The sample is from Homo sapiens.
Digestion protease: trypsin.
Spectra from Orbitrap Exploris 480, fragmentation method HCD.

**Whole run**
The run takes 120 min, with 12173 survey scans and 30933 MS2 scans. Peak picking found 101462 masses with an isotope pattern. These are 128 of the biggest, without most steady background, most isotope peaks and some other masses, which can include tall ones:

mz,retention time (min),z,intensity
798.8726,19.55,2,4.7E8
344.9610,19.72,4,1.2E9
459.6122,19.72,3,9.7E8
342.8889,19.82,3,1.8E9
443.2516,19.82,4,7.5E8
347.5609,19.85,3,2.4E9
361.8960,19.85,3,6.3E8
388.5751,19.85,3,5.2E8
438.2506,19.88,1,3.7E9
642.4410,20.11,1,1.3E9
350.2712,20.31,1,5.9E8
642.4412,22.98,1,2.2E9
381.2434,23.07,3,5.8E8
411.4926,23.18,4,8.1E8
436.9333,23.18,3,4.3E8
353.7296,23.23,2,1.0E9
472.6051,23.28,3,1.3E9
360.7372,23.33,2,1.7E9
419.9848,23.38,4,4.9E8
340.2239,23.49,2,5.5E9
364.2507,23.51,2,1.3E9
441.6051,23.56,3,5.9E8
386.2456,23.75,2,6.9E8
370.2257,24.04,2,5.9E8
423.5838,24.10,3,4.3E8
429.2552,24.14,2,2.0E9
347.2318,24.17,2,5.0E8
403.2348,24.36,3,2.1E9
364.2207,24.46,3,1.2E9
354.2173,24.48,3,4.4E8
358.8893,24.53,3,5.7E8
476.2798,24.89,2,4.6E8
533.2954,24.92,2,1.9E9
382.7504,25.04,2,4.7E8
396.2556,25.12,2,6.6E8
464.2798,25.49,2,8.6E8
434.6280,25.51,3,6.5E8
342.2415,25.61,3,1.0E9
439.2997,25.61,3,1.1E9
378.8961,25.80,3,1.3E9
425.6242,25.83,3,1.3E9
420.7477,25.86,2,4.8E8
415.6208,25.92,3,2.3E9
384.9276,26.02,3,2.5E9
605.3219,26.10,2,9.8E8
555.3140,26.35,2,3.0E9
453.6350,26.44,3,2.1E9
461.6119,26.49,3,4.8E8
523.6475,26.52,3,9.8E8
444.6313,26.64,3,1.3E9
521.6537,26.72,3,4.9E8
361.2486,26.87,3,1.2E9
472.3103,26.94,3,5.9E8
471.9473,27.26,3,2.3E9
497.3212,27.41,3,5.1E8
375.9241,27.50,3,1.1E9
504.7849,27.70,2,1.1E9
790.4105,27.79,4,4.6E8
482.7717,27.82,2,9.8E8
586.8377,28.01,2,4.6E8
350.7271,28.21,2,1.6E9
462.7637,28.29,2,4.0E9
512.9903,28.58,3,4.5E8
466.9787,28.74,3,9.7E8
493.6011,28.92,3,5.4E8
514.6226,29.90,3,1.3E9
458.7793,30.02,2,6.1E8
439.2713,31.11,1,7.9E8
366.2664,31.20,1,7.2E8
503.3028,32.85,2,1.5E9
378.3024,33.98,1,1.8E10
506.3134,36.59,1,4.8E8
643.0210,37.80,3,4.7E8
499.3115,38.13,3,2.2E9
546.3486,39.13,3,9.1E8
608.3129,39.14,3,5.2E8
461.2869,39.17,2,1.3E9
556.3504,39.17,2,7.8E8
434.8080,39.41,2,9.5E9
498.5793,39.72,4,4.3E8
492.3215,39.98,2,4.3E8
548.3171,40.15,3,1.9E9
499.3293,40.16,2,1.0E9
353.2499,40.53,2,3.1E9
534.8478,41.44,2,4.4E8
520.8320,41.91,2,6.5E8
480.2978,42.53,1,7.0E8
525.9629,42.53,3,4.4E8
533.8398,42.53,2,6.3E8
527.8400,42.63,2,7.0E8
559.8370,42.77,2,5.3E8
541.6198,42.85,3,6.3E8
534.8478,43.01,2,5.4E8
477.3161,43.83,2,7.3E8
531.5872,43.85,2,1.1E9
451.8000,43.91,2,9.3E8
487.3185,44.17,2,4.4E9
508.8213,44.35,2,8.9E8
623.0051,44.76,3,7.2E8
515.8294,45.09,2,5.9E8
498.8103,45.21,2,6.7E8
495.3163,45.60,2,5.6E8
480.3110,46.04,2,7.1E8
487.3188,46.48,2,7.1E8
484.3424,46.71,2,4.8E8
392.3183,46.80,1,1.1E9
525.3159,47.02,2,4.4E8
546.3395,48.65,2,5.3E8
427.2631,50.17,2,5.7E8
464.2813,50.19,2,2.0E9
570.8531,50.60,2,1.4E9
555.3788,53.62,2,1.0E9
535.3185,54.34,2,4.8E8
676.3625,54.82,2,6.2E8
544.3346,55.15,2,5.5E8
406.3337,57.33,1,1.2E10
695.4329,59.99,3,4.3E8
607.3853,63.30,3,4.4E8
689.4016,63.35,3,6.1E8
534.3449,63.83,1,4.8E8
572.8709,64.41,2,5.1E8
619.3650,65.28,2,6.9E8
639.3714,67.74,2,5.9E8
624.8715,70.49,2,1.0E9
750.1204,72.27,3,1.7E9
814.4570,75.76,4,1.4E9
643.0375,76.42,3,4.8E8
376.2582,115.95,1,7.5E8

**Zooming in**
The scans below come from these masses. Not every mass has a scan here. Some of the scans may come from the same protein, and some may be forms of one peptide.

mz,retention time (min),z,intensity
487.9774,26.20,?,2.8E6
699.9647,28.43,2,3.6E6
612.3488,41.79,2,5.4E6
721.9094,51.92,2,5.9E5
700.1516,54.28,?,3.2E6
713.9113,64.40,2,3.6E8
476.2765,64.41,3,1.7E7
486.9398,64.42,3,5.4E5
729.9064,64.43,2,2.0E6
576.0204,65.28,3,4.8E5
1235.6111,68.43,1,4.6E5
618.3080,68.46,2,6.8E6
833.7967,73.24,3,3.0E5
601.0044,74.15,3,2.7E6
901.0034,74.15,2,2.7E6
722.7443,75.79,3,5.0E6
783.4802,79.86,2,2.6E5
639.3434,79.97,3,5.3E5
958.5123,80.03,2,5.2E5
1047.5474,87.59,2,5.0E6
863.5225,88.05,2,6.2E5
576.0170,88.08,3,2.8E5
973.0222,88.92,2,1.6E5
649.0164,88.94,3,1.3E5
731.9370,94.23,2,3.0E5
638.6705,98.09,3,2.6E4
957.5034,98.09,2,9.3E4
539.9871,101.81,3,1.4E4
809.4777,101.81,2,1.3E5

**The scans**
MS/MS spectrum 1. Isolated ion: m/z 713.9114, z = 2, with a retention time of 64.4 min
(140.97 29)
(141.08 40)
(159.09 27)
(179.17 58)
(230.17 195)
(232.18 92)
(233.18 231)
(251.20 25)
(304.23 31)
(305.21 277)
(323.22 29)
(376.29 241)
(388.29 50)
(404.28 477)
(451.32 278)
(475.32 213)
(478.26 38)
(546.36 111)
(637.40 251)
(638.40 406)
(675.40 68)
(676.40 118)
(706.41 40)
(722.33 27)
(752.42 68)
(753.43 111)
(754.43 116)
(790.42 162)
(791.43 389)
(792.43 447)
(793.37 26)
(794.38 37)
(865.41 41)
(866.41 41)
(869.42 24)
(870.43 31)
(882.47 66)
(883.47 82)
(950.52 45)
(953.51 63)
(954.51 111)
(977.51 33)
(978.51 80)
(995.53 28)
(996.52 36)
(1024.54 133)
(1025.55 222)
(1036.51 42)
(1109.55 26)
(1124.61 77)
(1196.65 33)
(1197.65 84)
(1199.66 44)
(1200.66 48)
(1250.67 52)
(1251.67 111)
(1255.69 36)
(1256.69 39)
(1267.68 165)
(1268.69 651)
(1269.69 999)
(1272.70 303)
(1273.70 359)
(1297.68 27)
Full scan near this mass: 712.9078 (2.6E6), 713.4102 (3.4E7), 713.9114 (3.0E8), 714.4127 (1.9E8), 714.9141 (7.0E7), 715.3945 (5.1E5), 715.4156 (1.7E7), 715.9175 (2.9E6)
Possible identities:
1) (tmtpro)-VAAEDWK(tmtpro)	99%
Ions assigned: 451.32 -> y1 +K(tmtpro); 637.40 -> y2 +W; 752.42 -> y3 +D; 404.28 -> b1 +(tmtpro)-V; 475.32 -> b2 +A; 546.36 -> b3 +A; 675.40 -> b4 +E; 790.42 -> b5 +D; 376.29 -> a1; 159.09 -> imm W; 305.21 -> whole tag

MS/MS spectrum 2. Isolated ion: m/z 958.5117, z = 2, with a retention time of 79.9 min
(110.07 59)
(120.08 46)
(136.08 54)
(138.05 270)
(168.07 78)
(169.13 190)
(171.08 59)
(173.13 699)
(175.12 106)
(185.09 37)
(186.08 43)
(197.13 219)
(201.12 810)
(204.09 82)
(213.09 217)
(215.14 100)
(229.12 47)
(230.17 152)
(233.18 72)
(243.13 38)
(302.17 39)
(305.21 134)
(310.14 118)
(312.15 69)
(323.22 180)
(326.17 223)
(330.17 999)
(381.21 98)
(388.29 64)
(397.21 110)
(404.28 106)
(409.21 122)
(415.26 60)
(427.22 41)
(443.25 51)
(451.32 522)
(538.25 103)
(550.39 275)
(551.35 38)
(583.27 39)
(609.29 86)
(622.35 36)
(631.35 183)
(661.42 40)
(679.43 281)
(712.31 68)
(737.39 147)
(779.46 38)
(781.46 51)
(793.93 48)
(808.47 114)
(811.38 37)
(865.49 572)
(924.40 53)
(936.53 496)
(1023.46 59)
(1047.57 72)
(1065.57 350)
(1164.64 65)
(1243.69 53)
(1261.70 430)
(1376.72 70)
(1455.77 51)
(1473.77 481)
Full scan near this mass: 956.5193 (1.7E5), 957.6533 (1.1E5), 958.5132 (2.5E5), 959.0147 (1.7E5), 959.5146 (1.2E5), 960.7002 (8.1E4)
Possible identities:
1) TVEIPDPVEAGEEVK(tmtpro)	99%
Ions assigned: 451.32 -> y1 +K(tmtpro); 550.39 -> y2 +V; 679.43 -> y3 +E; 808.47 -> y4 +E; 865.49 -> y5 +G; 936.53 -> y6 +A; 1065.57 -> y7 +E; 1164.64 -> y8 +V; 1261.70 -> y9 +P; 631.35 -> y9²⁺; 1376.72 -> y10 +D; 1473.77 -> y11 +P; 737.39 -> y11²⁺; 793.93 -> y12²⁺ +I; 201.12 -> b2 +TV; 330.17 -> b3 +E; 443.25 -> b4 +I; 661.42 -> y3-H2O; 1047.57 -> y7-H2O; 1243.69 -> y9-H2O; 622.35 -> y9-H2O²⁺; 1455.77 -> y11-H2O; 312.15 -> b3-H2O; 173.13 -> a2; 302.17 -> a3; 415.26 -> a4; 169.13 -> int(PV-CO); 185.09 -> int(PD-CO); 197.13 -> int(PV); 213.09 -> int(PD); 215.14 -> int(EI-CO); 229.12 -> int(VE); 243.13 -> int(EI); 310.14 -> int(PDP); 326.17 -> int(IPD); 397.21 -> int(PVEA); 409.21 -> int(PDPV); 538.25 -> int(PDPVE); 583.27 -> int(PVEAGE); 609.29 -> int(PDPVEA); 305.21 -> whole tag

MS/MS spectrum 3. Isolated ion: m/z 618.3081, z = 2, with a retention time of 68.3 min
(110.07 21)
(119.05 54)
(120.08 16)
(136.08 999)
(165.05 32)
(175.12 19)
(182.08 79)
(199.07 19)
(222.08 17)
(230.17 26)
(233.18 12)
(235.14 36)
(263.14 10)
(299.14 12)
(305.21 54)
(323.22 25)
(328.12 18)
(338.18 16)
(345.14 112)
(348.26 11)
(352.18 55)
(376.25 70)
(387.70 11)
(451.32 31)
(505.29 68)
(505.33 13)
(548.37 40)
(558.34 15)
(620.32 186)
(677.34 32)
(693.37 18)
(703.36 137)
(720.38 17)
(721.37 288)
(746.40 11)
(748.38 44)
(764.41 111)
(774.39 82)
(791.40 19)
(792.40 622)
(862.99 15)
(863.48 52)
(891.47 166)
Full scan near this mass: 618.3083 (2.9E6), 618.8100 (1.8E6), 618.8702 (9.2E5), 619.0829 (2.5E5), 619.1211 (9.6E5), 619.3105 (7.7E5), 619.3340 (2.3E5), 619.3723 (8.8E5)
Possible identities:
1) (tmtpro)-AEDTAVYY	99%
Ions assigned: 182.08 -> y1 +Y; 345.14 -> y2 +Y; 376.25 -> b1 +(tmtpro)-A; 505.29 -> b2 +E; 620.32 -> b3 +D; 721.37 -> b4 +T; 792.40 -> b5 +A; 891.47 -> b6 +V; 703.36 -> b4-H2O; 774.39 -> b5-H2O; 348.26 -> a1; 693.37 -> a4; 764.41 -> a5; 863.48 -> a6; 235.14 -> int(VY-CO); 263.14 -> int(VY); 136.08 -> imm Y; 305.21 -> whole tag

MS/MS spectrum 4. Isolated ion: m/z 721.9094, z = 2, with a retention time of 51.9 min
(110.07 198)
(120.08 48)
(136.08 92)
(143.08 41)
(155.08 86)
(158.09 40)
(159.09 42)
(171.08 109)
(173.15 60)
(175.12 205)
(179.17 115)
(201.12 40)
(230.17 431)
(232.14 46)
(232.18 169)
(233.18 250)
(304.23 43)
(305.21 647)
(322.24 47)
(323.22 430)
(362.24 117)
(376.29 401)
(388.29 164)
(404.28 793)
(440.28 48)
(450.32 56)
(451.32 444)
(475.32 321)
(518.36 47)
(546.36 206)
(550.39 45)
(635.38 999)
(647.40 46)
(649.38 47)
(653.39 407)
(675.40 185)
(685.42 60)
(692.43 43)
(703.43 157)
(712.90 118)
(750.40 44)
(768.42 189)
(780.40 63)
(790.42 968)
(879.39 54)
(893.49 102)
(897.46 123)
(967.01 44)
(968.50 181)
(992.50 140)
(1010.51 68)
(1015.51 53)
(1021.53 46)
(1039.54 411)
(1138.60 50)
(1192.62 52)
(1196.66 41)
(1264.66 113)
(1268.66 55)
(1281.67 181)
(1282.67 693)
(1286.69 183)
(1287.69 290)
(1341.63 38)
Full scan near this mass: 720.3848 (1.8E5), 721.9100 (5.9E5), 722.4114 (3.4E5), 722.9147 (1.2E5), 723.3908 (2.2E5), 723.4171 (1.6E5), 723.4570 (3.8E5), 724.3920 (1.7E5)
Relative to scan 1, the neutral mass is about 16.00 Da heavier. The peaks in common include scan 1's b1, b2, b3, b4, b5 and y1. Shifted by that mass: that scan's y2 to 653.39, y3 to 768.42.
Possible identities:
1) (tmtpro)-VAAEDW(ox)K(tmtpro)	90%
Ions assigned: 451.32 -> y1 +K(tmtpro); 653.39 -> y2 +W(ox); 768.42 -> y3 +D; 897.46 -> y4 +E; 968.50 -> y5 +A; 1039.54 -> y6 +A; 404.28 -> b1 +(tmtpro)-V; 475.32 -> b2 +A; 546.36 -> b3 +A; 675.40 -> b4 +E; 790.42 -> b5 +D; 992.50 -> b6 +W(ox); 635.38 -> y2-H2O; 750.40 -> y3-H2O; 1021.53 -> y6-H2O; 376.29 -> a1; 518.36 -> a3; 647.40 -> a4; 712.90 -> precursor-H2O²⁺; 143.08 -> int(AA); 159.09 -> imm W; 305.21 -> whole tag

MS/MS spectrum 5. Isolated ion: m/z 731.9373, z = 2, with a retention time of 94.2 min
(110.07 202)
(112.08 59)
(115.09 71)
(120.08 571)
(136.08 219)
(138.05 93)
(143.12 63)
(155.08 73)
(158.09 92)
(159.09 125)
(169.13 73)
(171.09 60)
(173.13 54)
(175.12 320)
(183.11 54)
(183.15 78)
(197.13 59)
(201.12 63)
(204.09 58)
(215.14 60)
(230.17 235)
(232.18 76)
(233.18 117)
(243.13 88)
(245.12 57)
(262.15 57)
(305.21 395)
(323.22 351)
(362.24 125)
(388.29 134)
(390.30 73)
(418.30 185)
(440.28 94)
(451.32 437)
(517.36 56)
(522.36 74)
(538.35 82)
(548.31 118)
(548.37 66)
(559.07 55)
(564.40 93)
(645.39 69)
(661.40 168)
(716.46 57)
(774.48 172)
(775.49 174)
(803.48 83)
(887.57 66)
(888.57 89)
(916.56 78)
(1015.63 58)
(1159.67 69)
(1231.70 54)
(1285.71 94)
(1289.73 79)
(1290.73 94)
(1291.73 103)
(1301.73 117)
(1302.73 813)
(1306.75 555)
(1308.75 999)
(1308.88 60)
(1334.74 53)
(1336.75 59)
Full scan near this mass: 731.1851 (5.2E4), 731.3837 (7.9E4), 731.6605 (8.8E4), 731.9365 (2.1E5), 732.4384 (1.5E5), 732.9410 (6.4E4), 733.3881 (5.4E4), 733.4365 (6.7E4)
Possible identities:
1) (tmtpro)-GWLLLQVSSR	90%
Ions assigned: 175.12 -> y1 +R; 262.15 -> y2 +S; 362.24 -> b1 +(tmtpro)-G; 548.31 -> b2 +W; 661.40 -> b3 +L; 774.48 -> b4 +L; 887.57 -> b5 +L; 1015.63 -> b6 +Q; 158.09 -> y1-NH3; 245.12 -> y2-NH3; 159.09 -> imm W; 305.21 -> whole tag

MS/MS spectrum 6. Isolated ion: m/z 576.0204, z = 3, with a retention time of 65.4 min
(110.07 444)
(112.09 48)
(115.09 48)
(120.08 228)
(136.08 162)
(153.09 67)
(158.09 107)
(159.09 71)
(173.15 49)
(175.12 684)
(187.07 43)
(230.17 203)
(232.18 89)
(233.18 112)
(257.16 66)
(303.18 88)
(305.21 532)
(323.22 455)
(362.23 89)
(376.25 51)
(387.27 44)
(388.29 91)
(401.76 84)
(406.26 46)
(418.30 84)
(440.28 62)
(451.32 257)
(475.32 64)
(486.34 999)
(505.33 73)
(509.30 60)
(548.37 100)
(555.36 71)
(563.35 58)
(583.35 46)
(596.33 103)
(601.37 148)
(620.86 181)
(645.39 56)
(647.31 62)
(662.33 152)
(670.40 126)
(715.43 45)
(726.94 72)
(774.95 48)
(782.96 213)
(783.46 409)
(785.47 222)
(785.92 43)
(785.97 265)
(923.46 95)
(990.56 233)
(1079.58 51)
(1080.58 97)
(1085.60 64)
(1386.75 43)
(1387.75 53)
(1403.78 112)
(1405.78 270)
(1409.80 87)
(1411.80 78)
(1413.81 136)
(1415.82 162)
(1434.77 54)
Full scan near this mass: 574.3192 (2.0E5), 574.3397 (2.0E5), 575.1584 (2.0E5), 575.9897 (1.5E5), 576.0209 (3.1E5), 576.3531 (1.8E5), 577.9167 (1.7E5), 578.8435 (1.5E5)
Possible identities:
1) (tmtpro)-GFSPK(tmtpro)DVLVR	99%
Ions assigned: 175.12 -> y1 +R; 387.27 -> y3 +LV; 486.34 -> y4 +V; 601.37 -> y5 +D; 362.23 -> b1 +(tmtpro)-G; 509.30 -> b2 +F; 596.33 -> b3 +S; 563.35 -> b5²⁺ +PK(tmtpro); 620.86 -> b6²⁺ +D; 670.40 -> b7²⁺ +V; 726.94 -> b8²⁺ +L; 158.09 -> y1-NH3; 257.16 -> y2-NH3; 583.35 -> y5-H2O; 645.39 -> int(PK(tmtpro)D); 112.09 -> imm R-NH3; 120.08 -> imm F; 305.21 -> whole tag

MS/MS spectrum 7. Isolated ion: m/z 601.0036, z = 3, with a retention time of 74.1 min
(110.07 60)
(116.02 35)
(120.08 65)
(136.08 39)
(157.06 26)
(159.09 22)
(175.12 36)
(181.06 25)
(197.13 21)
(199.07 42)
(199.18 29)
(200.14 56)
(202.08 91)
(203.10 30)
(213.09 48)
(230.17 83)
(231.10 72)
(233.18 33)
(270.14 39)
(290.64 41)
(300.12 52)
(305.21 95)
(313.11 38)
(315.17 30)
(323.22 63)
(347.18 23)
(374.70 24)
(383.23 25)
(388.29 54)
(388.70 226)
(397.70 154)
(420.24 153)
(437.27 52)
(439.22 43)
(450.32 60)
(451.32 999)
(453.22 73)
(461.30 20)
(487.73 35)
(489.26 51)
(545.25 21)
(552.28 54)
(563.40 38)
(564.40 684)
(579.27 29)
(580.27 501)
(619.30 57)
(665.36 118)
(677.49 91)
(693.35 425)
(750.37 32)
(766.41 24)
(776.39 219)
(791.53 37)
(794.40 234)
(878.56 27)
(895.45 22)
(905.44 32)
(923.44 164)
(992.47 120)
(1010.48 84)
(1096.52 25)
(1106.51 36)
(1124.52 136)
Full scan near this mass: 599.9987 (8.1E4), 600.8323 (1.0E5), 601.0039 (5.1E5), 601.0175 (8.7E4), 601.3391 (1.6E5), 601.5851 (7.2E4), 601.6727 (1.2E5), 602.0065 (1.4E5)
Possible identities:
1) (tmtpro)-DC(cam)LTESNLIK(tmtpro)	99%
Ions assigned: 451.32 -> y1 +K(tmtpro); 564.40 -> y2 +I; 677.49 -> y3 +L; 791.53 -> y4 +N; 878.56 -> y5 +S; 420.24 -> b1 +(tmtpro)-D; 580.27 -> b2 +C(cam); 693.35 -> b3 +L; 794.40 -> b4 +T; 923.44 -> b5 +E; 1010.48 -> b6 +S; 1124.52 -> b7 +N; 776.39 -> b4-H2O; 905.44 -> b5-H2O; 992.47 -> b6-H2O; 1106.51 -> b7-H2O; 552.28 -> a2; 665.36 -> a3; 766.41 -> a4; 895.45 -> a5; 1096.52 -> a7; 202.08 -> int(SN); 203.10 -> int(TE-CO); 213.09 -> int(TE-H2O); 231.10 -> int(TE); 315.17 -> int(SNL); 305.21 -> whole tag

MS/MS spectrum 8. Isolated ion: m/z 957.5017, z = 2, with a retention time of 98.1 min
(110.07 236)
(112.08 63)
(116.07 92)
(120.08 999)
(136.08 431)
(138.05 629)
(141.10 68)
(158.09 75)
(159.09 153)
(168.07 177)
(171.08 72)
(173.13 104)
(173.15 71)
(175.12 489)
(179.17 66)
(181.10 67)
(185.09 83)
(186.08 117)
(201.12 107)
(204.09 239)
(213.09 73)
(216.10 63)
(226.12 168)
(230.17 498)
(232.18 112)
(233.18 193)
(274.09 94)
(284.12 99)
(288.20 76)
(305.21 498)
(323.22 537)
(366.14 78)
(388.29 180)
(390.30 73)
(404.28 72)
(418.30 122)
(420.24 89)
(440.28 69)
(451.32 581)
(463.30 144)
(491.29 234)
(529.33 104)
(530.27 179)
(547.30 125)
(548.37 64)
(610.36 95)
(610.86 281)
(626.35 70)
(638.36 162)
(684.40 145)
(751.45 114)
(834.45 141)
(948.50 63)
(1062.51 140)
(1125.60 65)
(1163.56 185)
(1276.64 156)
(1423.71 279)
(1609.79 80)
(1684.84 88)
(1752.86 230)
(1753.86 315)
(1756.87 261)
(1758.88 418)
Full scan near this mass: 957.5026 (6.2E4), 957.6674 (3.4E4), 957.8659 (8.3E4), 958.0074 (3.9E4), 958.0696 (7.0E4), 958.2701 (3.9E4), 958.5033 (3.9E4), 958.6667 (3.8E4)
Possible identities:
1) (tmtpro)-WFLTC(cam)INQPQFR	99%
Ions assigned: 175.12 -> y1 +R; 547.30 -> y4 +PQF; 1062.51 -> y8; 1163.56 -> y9 +T; 1276.64 -> y10 +L; 1423.71 -> y11 +F; 491.29 -> b1 +(tmtpro)-W; 638.36 -> b2 +F; 751.45 -> b3 +L; 1125.60 -> b6 +TC(cam)I; 158.09 -> y1-NH3; 530.27 -> y4-NH3; 463.30 -> a1; 610.36 -> a2; 948.50 -> precursor-H2O²⁺; 120.08 -> imm F; 159.09 -> imm W; 305.21 -> whole tag

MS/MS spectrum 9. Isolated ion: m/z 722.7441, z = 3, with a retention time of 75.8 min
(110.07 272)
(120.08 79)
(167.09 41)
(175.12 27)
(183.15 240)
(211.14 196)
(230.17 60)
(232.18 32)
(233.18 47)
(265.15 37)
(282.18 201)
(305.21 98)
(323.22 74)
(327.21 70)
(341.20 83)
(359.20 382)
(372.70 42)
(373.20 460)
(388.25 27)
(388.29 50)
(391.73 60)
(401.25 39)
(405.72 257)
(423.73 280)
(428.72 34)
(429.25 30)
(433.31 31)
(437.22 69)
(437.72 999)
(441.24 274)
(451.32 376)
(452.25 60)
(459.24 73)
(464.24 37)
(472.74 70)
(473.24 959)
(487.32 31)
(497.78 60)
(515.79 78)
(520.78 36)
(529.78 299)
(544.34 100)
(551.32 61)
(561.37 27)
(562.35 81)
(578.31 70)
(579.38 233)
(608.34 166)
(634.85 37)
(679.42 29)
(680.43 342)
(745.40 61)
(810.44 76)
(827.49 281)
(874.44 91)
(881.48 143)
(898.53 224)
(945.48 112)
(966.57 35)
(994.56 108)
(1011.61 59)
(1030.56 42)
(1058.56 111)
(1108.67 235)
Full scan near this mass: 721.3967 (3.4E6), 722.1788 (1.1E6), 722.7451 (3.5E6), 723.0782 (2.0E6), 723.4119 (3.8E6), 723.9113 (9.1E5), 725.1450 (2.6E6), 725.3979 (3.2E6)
Possible identities:
1) (tmtpro)-M(ox)VGHEALPLAFTQK(tmtpro)	99%
Ions assigned: 451.32 -> y1 +K(tmtpro); 579.38 -> y2 +Q; 680.43 -> y3 +T; 827.49 -> y4 +F; 898.53 -> y5 +A; 1011.61 -> y6 +L; 1108.67 -> y7 +P; 452.25 -> b1 +(tmtpro)-M(ox); 551.32 -> b2 +V; 608.34 -> b3 +G; 745.40 -> b4 +H; 373.20 -> b4²⁺; 874.44 -> b5 +E; 437.72 -> b5²⁺; 945.48 -> b6 +A; 473.24 -> b6²⁺; 1058.56 -> b7 +L; 529.78 -> b7²⁺; 578.31 -> b8²⁺ +P; 634.85 -> b9²⁺ +L; 433.31 -> y1-H2O; 561.37 -> y2-H2O; 562.35 -> y2-NH3; 487.32 -> b2-CH4SO; 544.34 -> b3-CH4SO; 810.44 -> b5-CH4SO; 428.72 -> b5-H2O²⁺; 881.48 -> b6-CH4SO; 464.24 -> b6-H2O²⁺; 994.56 -> b7-CH4SO; 520.78 -> b7-H2O²⁺; 1030.56 -> a7; 183.15 -> int(LP-CO); 211.14 -> int(LP); 282.18 -> int(ALP); 429.25 -> int(PLAF); 110.07 -> imm H; 120.08 -> imm F; 305.21 -> whole tag

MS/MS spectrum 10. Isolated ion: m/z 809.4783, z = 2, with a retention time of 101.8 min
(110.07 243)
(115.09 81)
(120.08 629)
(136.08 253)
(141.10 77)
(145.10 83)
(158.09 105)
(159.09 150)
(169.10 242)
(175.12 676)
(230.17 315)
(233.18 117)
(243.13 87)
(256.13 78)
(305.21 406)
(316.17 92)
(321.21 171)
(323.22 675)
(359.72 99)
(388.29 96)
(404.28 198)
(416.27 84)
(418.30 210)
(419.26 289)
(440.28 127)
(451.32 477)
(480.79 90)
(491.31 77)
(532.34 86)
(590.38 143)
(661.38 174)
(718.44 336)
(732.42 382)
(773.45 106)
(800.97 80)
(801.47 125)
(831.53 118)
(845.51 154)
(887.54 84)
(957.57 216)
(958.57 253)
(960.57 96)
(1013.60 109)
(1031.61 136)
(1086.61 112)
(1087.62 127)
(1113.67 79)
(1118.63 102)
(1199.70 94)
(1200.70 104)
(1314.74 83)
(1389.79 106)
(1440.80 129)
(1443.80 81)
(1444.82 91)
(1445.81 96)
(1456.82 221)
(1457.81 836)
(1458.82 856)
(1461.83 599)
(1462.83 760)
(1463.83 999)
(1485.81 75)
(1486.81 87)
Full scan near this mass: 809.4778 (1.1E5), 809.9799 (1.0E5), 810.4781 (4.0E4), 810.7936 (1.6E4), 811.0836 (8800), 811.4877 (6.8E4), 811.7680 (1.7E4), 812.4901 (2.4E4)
Possible identities:
1) (tmtpro)-NLEAIVSVIAER	99%
Ions assigned: 175.12 -> y1 +R; 773.45 -> y7; 957.57 -> y9 +AI; 1086.61 -> y10 +E; 1199.70 -> y11 +L; 419.26 -> b1 +(tmtpro)-N; 532.34 -> b2 +L; 661.38 -> b3 +E; 732.42 -> b4 +A; 845.51 -> b5 +I; 1031.61 -> b7 +VS; 158.09 -> y1-NH3; 1013.60 -> b7-H2O; 800.97 -> precursor-NH3²⁺; 305.21 -> whole tag; 801.47 -> precursor-NH3²⁺+i; 958.57 -> y9+i; 1087.62 -> y10+i; 1200.70 -> y11+i

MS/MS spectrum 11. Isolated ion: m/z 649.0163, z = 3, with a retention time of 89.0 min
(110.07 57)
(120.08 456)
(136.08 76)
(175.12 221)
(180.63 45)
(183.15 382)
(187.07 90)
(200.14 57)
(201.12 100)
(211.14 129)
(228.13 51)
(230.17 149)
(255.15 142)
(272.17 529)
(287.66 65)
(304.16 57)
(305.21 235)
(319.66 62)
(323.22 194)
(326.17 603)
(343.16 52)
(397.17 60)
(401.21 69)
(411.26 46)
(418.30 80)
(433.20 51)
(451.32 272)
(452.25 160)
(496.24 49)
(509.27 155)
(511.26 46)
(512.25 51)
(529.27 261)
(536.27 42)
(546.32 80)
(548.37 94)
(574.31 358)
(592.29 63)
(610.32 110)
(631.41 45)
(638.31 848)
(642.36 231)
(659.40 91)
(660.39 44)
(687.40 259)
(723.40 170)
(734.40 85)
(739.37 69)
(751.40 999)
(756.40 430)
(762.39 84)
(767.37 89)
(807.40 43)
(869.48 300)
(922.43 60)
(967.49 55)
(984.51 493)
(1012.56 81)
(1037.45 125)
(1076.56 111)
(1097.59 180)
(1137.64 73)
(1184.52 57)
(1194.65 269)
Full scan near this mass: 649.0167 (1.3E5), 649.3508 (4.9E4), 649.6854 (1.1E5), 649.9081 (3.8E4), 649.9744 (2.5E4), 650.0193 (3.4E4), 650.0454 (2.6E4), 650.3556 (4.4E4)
Possible identities:
1) (tmtpro)-M(ox)GELPLDINIQEPR	99%
Ions assigned: 175.12 -> y1 +R; 272.17 -> y2 +P; 401.21 -> y3 +E; 529.27 -> y4 +Q; 642.36 -> y5 +I; 756.40 -> y6 +N; 869.48 -> y7 +I; 984.51 -> y8 +D; 1097.59 -> y9 +L; 1194.65 -> y10 +P; 452.25 -> b1 +(tmtpro)-M(ox); 509.27 -> b2 +G; 638.31 -> b3 +E; 751.40 -> b4 +L; 1076.56 -> b7 +PLD; 255.15 -> y2-NH3; 511.26 -> y4-H2O; 512.25 -> y4-NH3; 739.37 -> y6-NH3; 967.49 -> y8-NH3; 574.31 -> b3-CH4SO; 687.40 -> b4-CH4SO; 1012.56 -> b7-CH4SO; 610.32 -> a3; 723.40 -> a4; 183.15 -> int(LP-CO); 187.07 -> int(GE); 200.14 -> int(IN-CO); 211.14 -> int(LP); 228.13 -> int(IN); 326.17 -> int(PLD); 343.16 -> int(DIN); 305.21 -> whole tag

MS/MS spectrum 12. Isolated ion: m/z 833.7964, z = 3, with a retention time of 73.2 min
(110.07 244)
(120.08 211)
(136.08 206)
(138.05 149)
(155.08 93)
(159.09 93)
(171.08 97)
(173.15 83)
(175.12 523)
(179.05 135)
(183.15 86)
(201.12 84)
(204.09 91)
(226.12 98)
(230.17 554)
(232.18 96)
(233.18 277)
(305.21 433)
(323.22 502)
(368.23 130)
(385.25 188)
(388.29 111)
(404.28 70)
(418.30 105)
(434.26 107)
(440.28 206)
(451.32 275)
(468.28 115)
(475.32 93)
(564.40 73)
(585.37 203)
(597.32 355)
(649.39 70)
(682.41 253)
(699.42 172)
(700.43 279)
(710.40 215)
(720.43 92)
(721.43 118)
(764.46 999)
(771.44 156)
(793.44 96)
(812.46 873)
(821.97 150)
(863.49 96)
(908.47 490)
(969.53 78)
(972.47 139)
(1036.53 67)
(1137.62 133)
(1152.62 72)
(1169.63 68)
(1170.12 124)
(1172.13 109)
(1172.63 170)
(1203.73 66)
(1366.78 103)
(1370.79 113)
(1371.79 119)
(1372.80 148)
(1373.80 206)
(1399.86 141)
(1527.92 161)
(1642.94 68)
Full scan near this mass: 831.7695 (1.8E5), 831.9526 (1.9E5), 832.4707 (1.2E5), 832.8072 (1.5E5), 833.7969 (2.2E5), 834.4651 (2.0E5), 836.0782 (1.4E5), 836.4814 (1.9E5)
Possible identities:
1) (tmtpro)-YEIM(ox)DGAPVK(tmtpro)GESIPIR	99%
Ions assigned: 175.12 -> y1 +R; 385.25 -> y3 +PI; 585.37 -> y5 +SI; 771.44 -> y7 +GE; 1203.73 -> y8 +K(tmtpro); 1399.86 -> y10 +PV; 700.43 -> y10²⁺; 1527.92 -> y12 +GA; 764.46 -> y12²⁺; 1642.94 -> y13 +D; 821.97 -> y13²⁺; 468.28 -> b1 +(tmtpro)-Y; 597.32 -> b2 +E; 710.40 -> b3 +I; 972.47 -> b5 +M(ox)D; 368.23 -> y3-NH3; 793.44 -> b4-CH4SO; 908.47 -> b5-CH4SO; 1036.53 -> b7-CH4SO; 440.28 -> a1; 682.41 -> a3; 812.46 -> precursor-CH4SO³⁺; 226.12 -> int(GAP); 136.08 -> imm Y; 305.21 -> whole tag

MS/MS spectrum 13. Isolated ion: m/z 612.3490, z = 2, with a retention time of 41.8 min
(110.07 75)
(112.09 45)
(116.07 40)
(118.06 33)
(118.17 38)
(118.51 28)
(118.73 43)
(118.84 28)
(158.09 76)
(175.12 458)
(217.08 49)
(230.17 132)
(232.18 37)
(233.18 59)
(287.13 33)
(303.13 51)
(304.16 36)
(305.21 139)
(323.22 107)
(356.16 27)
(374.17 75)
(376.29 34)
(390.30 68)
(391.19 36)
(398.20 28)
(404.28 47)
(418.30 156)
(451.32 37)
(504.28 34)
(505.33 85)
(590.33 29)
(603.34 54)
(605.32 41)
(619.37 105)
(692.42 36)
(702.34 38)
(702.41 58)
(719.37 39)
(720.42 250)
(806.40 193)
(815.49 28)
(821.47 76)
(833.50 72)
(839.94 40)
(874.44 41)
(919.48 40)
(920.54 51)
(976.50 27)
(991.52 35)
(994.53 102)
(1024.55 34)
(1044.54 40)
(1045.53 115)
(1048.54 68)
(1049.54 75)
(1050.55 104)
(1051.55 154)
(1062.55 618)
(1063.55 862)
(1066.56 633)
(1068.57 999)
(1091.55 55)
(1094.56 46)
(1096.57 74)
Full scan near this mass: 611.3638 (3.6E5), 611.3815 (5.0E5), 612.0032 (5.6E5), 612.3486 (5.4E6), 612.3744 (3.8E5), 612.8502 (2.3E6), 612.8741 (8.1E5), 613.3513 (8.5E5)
Possible identities:
1) (tmtpro)-ISNTISER	99%
Ions assigned: 175.12 -> y1 +R; 304.16 -> y2 +E; 391.19 -> y3 +S; 504.28 -> y4 +I; 605.32 -> y5 +T; 719.37 -> y6 +N; 806.40 -> y7 +S; 418.30 -> b1 +(tmtpro)-I; 505.33 -> b2 +S; 619.37 -> b3 +N; 720.42 -> b4 +T; 833.50 -> b5 +I; 920.54 -> b6 +S; 158.09 -> y1-NH3; 287.13 -> y2-NH3; 374.17 -> y3-NH3; 702.34 -> y6-NH3; 702.41 -> b4-H2O; 815.49 -> b5-H2O; 390.30 -> a1; 692.42 -> a4; 603.34 -> precursor-H2O²⁺; 303.13 -> int(SNT); 112.09 -> imm R-NH3; 305.21 -> whole tag

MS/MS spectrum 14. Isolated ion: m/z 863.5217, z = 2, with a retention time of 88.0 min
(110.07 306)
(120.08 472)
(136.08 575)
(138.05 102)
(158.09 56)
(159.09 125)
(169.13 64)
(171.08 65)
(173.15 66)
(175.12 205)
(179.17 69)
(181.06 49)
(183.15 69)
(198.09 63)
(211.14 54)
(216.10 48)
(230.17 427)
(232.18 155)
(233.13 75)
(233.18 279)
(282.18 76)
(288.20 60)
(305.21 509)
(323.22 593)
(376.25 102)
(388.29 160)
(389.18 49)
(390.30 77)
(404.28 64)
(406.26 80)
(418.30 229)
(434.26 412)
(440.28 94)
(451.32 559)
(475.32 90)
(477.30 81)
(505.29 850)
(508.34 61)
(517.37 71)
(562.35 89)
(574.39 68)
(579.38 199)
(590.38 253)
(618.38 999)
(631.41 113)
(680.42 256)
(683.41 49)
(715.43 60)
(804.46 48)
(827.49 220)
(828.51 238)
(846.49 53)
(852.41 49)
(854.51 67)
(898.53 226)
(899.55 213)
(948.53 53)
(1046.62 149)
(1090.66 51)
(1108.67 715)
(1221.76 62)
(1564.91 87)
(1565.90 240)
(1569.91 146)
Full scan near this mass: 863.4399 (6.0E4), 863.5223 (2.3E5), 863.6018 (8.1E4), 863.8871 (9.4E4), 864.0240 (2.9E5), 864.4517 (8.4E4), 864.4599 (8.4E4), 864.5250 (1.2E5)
Relative to scan 9, this peptide measures about 440.18 Da lighter. Recurring here: scan 9's y1, y2, y3, y4, y5 and y7. Shifted by that mass: that scan's b5 to 434.26 (b1 here), b6 to 505.29 (b2 here), b7 to 618.38 (b3 here).
Possible identities:
1) (tmtpro)-EALPLAFTQK(tmtpro)	99%
Ions assigned: 451.32 -> y1 +K(tmtpro); 579.38 -> y2 +Q; 680.42 -> y3 +T; 827.49 -> y4 +F; 898.53 -> y5 +A; 1108.67 -> y7 +PL; 1221.76 -> y8 +L; 434.26 -> b1 +(tmtpro)-E; 505.29 -> b2 +A; 618.38 -> b3 +L; 715.43 -> b4 +P; 828.51 -> b5 +L; 899.55 -> b6 +A; 1046.62 -> b7 +F; 562.35 -> y2-NH3; 1090.66 -> y7-H2O; 406.26 -> a1; 477.30 -> a2; 590.38 -> a3; 854.51 -> precursor-H2O²⁺; 183.15 -> int(LP-CO); 211.14 -> int(LP); 282.18 -> int(ALP); 120.08 -> imm F; 305.21 -> whole tag

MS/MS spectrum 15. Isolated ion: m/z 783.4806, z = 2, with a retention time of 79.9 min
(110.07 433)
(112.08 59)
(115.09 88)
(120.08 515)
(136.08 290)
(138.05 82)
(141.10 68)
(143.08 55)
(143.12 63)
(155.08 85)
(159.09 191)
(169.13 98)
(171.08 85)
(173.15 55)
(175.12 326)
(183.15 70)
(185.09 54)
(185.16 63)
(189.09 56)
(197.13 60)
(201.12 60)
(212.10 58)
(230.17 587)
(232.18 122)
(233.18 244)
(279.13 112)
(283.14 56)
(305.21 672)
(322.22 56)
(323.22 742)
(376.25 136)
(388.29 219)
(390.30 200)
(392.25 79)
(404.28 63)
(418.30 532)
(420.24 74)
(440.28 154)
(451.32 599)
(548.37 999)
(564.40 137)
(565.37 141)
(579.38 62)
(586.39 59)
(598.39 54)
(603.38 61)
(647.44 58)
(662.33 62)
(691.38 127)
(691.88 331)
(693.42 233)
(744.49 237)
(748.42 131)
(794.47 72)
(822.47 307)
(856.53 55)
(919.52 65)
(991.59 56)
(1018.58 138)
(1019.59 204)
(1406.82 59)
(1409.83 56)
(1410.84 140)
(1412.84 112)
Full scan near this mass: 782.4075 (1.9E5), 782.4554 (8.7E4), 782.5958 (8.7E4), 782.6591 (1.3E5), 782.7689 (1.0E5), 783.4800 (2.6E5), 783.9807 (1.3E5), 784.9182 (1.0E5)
Possible identities:
1) (tmtpro)-LFQEPVPK(tmtpro)	99%
Ions assigned: 451.32 -> y1 +K(tmtpro); 548.37 -> y2 +P; 647.44 -> y3 +V; 744.49 -> y4 +P; 418.30 -> b1 +(tmtpro)-L; 565.37 -> b2 +F; 693.42 -> b3 +Q; 822.47 -> b4 +E; 919.52 -> b5 +P; 1018.58 -> b6 +V; 390.30 -> a1; 794.47 -> a4; 120.08 -> imm F; 305.21 -> whole tag

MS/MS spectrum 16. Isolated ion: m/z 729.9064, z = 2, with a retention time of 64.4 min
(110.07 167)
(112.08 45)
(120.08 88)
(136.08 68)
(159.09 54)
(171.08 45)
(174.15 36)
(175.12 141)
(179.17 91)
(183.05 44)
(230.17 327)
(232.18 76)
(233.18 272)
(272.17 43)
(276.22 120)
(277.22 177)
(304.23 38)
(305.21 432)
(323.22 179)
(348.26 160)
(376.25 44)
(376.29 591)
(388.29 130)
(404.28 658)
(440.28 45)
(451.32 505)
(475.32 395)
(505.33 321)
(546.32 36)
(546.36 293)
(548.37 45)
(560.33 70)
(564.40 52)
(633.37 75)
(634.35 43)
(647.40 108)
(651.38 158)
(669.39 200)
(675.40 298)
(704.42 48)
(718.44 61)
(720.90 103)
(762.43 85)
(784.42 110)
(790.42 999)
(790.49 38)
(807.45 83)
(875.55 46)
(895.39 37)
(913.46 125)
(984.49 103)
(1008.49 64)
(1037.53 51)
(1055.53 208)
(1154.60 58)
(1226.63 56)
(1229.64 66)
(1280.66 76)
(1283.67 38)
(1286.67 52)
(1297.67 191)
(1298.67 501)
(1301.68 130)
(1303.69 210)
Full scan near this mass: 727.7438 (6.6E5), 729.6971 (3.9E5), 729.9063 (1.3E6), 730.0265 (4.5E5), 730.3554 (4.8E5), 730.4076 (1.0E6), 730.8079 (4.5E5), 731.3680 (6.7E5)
Relative to scan 1, the neutral mass is about 31.99 Da heavier. Shared peaks include that scan's b1, b2, b3, b4, b5 and y1. Moved by the same mass: scan 1's y2 to 669.39, y3 to 784.42.
Possible identities:
1) (tmtpro)-VAAEDW(diox)K(tmtpro)	90%
Ions assigned: 451.32 -> y1 +K(tmtpro); 669.39 -> y2 +W(diox); 784.42 -> y3 +D; 913.46 -> y4 +E; 984.49 -> y5 +A; 1055.53 -> y6 +A; 404.28 -> b1 +(tmtpro)-V; 475.32 -> b2 +A; 546.36 -> b3 +A; 675.40 -> b4 +E; 790.42 -> b5 +D; 1008.49 -> b6 +W(diox); 651.38 -> y2-H2O; 1037.53 -> y6-H2O; 376.29 -> a1; 647.40 -> a4; 762.43 -> a5; 720.90 -> precursor-H2O²⁺; 159.09 -> imm W; 305.21 -> whole tag

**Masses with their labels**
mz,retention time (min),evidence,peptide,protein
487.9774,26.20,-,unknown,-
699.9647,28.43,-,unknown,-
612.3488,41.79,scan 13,(tmtpro)-ISNTISER,ALOX5
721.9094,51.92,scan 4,(tmtpro)-VAAEDW(ox)K(tmtpro),Immunoglobulin alpha-2 heavy chain (P0DOX2) (or a close relative)
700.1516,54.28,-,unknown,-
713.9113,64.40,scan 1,(tmtpro)-VAAEDWK(tmtpro),Immunoglobulin alpha-2 heavy chain (P0DOX2) (or a close relative)
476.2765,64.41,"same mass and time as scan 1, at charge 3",(tmtpro)-VAAEDWK(tmtpro),Immunoglobulin alpha-2 heavy chain (P0DOX2) (or a close relative)
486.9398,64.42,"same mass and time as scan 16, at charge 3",(tmtpro)-VAAEDW(diox)K(tmtpro),Immunoglobulin alpha-2 heavy chain (P0DOX2) (or a close relative)
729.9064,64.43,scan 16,(tmtpro)-VAAEDW(diox)K(tmtpro),Immunoglobulin alpha-2 heavy chain (P0DOX2) (or a close relative)
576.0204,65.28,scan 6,(tmtpro)-GFSPK(tmtpro)DVLVR,Immunoglobulin alpha-2 heavy chain (P0DOX2) (or a close relative)
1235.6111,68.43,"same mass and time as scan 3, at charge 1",(tmtpro)-AEDTAVYY,Immunoglobulin alpha-2 heavy chain (P0DOX2) (or a close relative)
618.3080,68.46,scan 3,(tmtpro)-AEDTAVYY,Immunoglobulin alpha-2 heavy chain (P0DOX2) (or a close relative)
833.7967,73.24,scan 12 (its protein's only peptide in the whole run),(tmtpro)-YEIM(ox)DGAPVK(tmtpro)GESIPIR,VPS26A (rests on one peptide)
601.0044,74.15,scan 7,(tmtpro)-DC(cam)LTESNLIK(tmtpro),TGM2
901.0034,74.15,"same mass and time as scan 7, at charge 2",(tmtpro)-DC(cam)LTESNLIK(tmtpro),TGM2
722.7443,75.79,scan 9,(tmtpro)-M(ox)VGHEALPLAFTQK(tmtpro),Immunoglobulin alpha-2 heavy chain (P0DOX2) (or a close relative)
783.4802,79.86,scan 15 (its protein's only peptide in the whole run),(tmtpro)-LFQEPVPK(tmtpro),LEFTY1 (or a close relative) (rests on one peptide)
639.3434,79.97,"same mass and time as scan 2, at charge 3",TVEIPDPVEAGEEVK(tmtpro),TGM2
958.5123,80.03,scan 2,TVEIPDPVEAGEEVK(tmtpro),TGM2
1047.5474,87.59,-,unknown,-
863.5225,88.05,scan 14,(tmtpro)-EALPLAFTQK(tmtpro),Immunoglobulin alpha-2 heavy chain (P0DOX2) (or a close relative)
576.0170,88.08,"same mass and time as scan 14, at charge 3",(tmtpro)-EALPLAFTQK(tmtpro),Immunoglobulin alpha-2 heavy chain (P0DOX2) (or a close relative)
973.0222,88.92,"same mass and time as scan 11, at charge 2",(tmtpro)-M(ox)GELPLDINIQEPR,SFXN3
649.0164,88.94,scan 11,(tmtpro)-M(ox)GELPLDINIQEPR,SFXN3
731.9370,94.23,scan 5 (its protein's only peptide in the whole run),(tmtpro)-GWLLLQVSSR,FCGR1A (or a close relative) (rests on one peptide)
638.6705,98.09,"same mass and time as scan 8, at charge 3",(tmtpro)-WFLTC(cam)INQPQFR,EEF1G
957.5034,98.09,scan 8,(tmtpro)-WFLTC(cam)INQPQFR,EEF1G
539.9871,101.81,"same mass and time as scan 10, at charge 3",(tmtpro)-NLEAIVSVIAER,ALOX5
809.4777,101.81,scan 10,(tmtpro)-NLEAIVSVIAER,ALOX5

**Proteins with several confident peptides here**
- Scans 1, 3, 4, 6, 9, 14 and 16: 5 peptides of Immunoglobulin alpha-2 heavy chain (P0DOX2). These scans cover residues 87-94, 356-365, 402-408 and 416-429 of its 455 residues. Each could also come from a close relative.
- Scans 2 and 7: 2 peptides of Protein-glutamine gamma-glutamyltransferase 2 (TGM2, P21980). These scans cover residues 553-562 and 635-649 of its 687 residues.
- Scans 10 and 13: 2 peptides of Polyunsaturated fatty acid 5-lipoxygenase (ALOX5, P09917). These scans cover residues 215-222 and 641-652 of its 674 residues.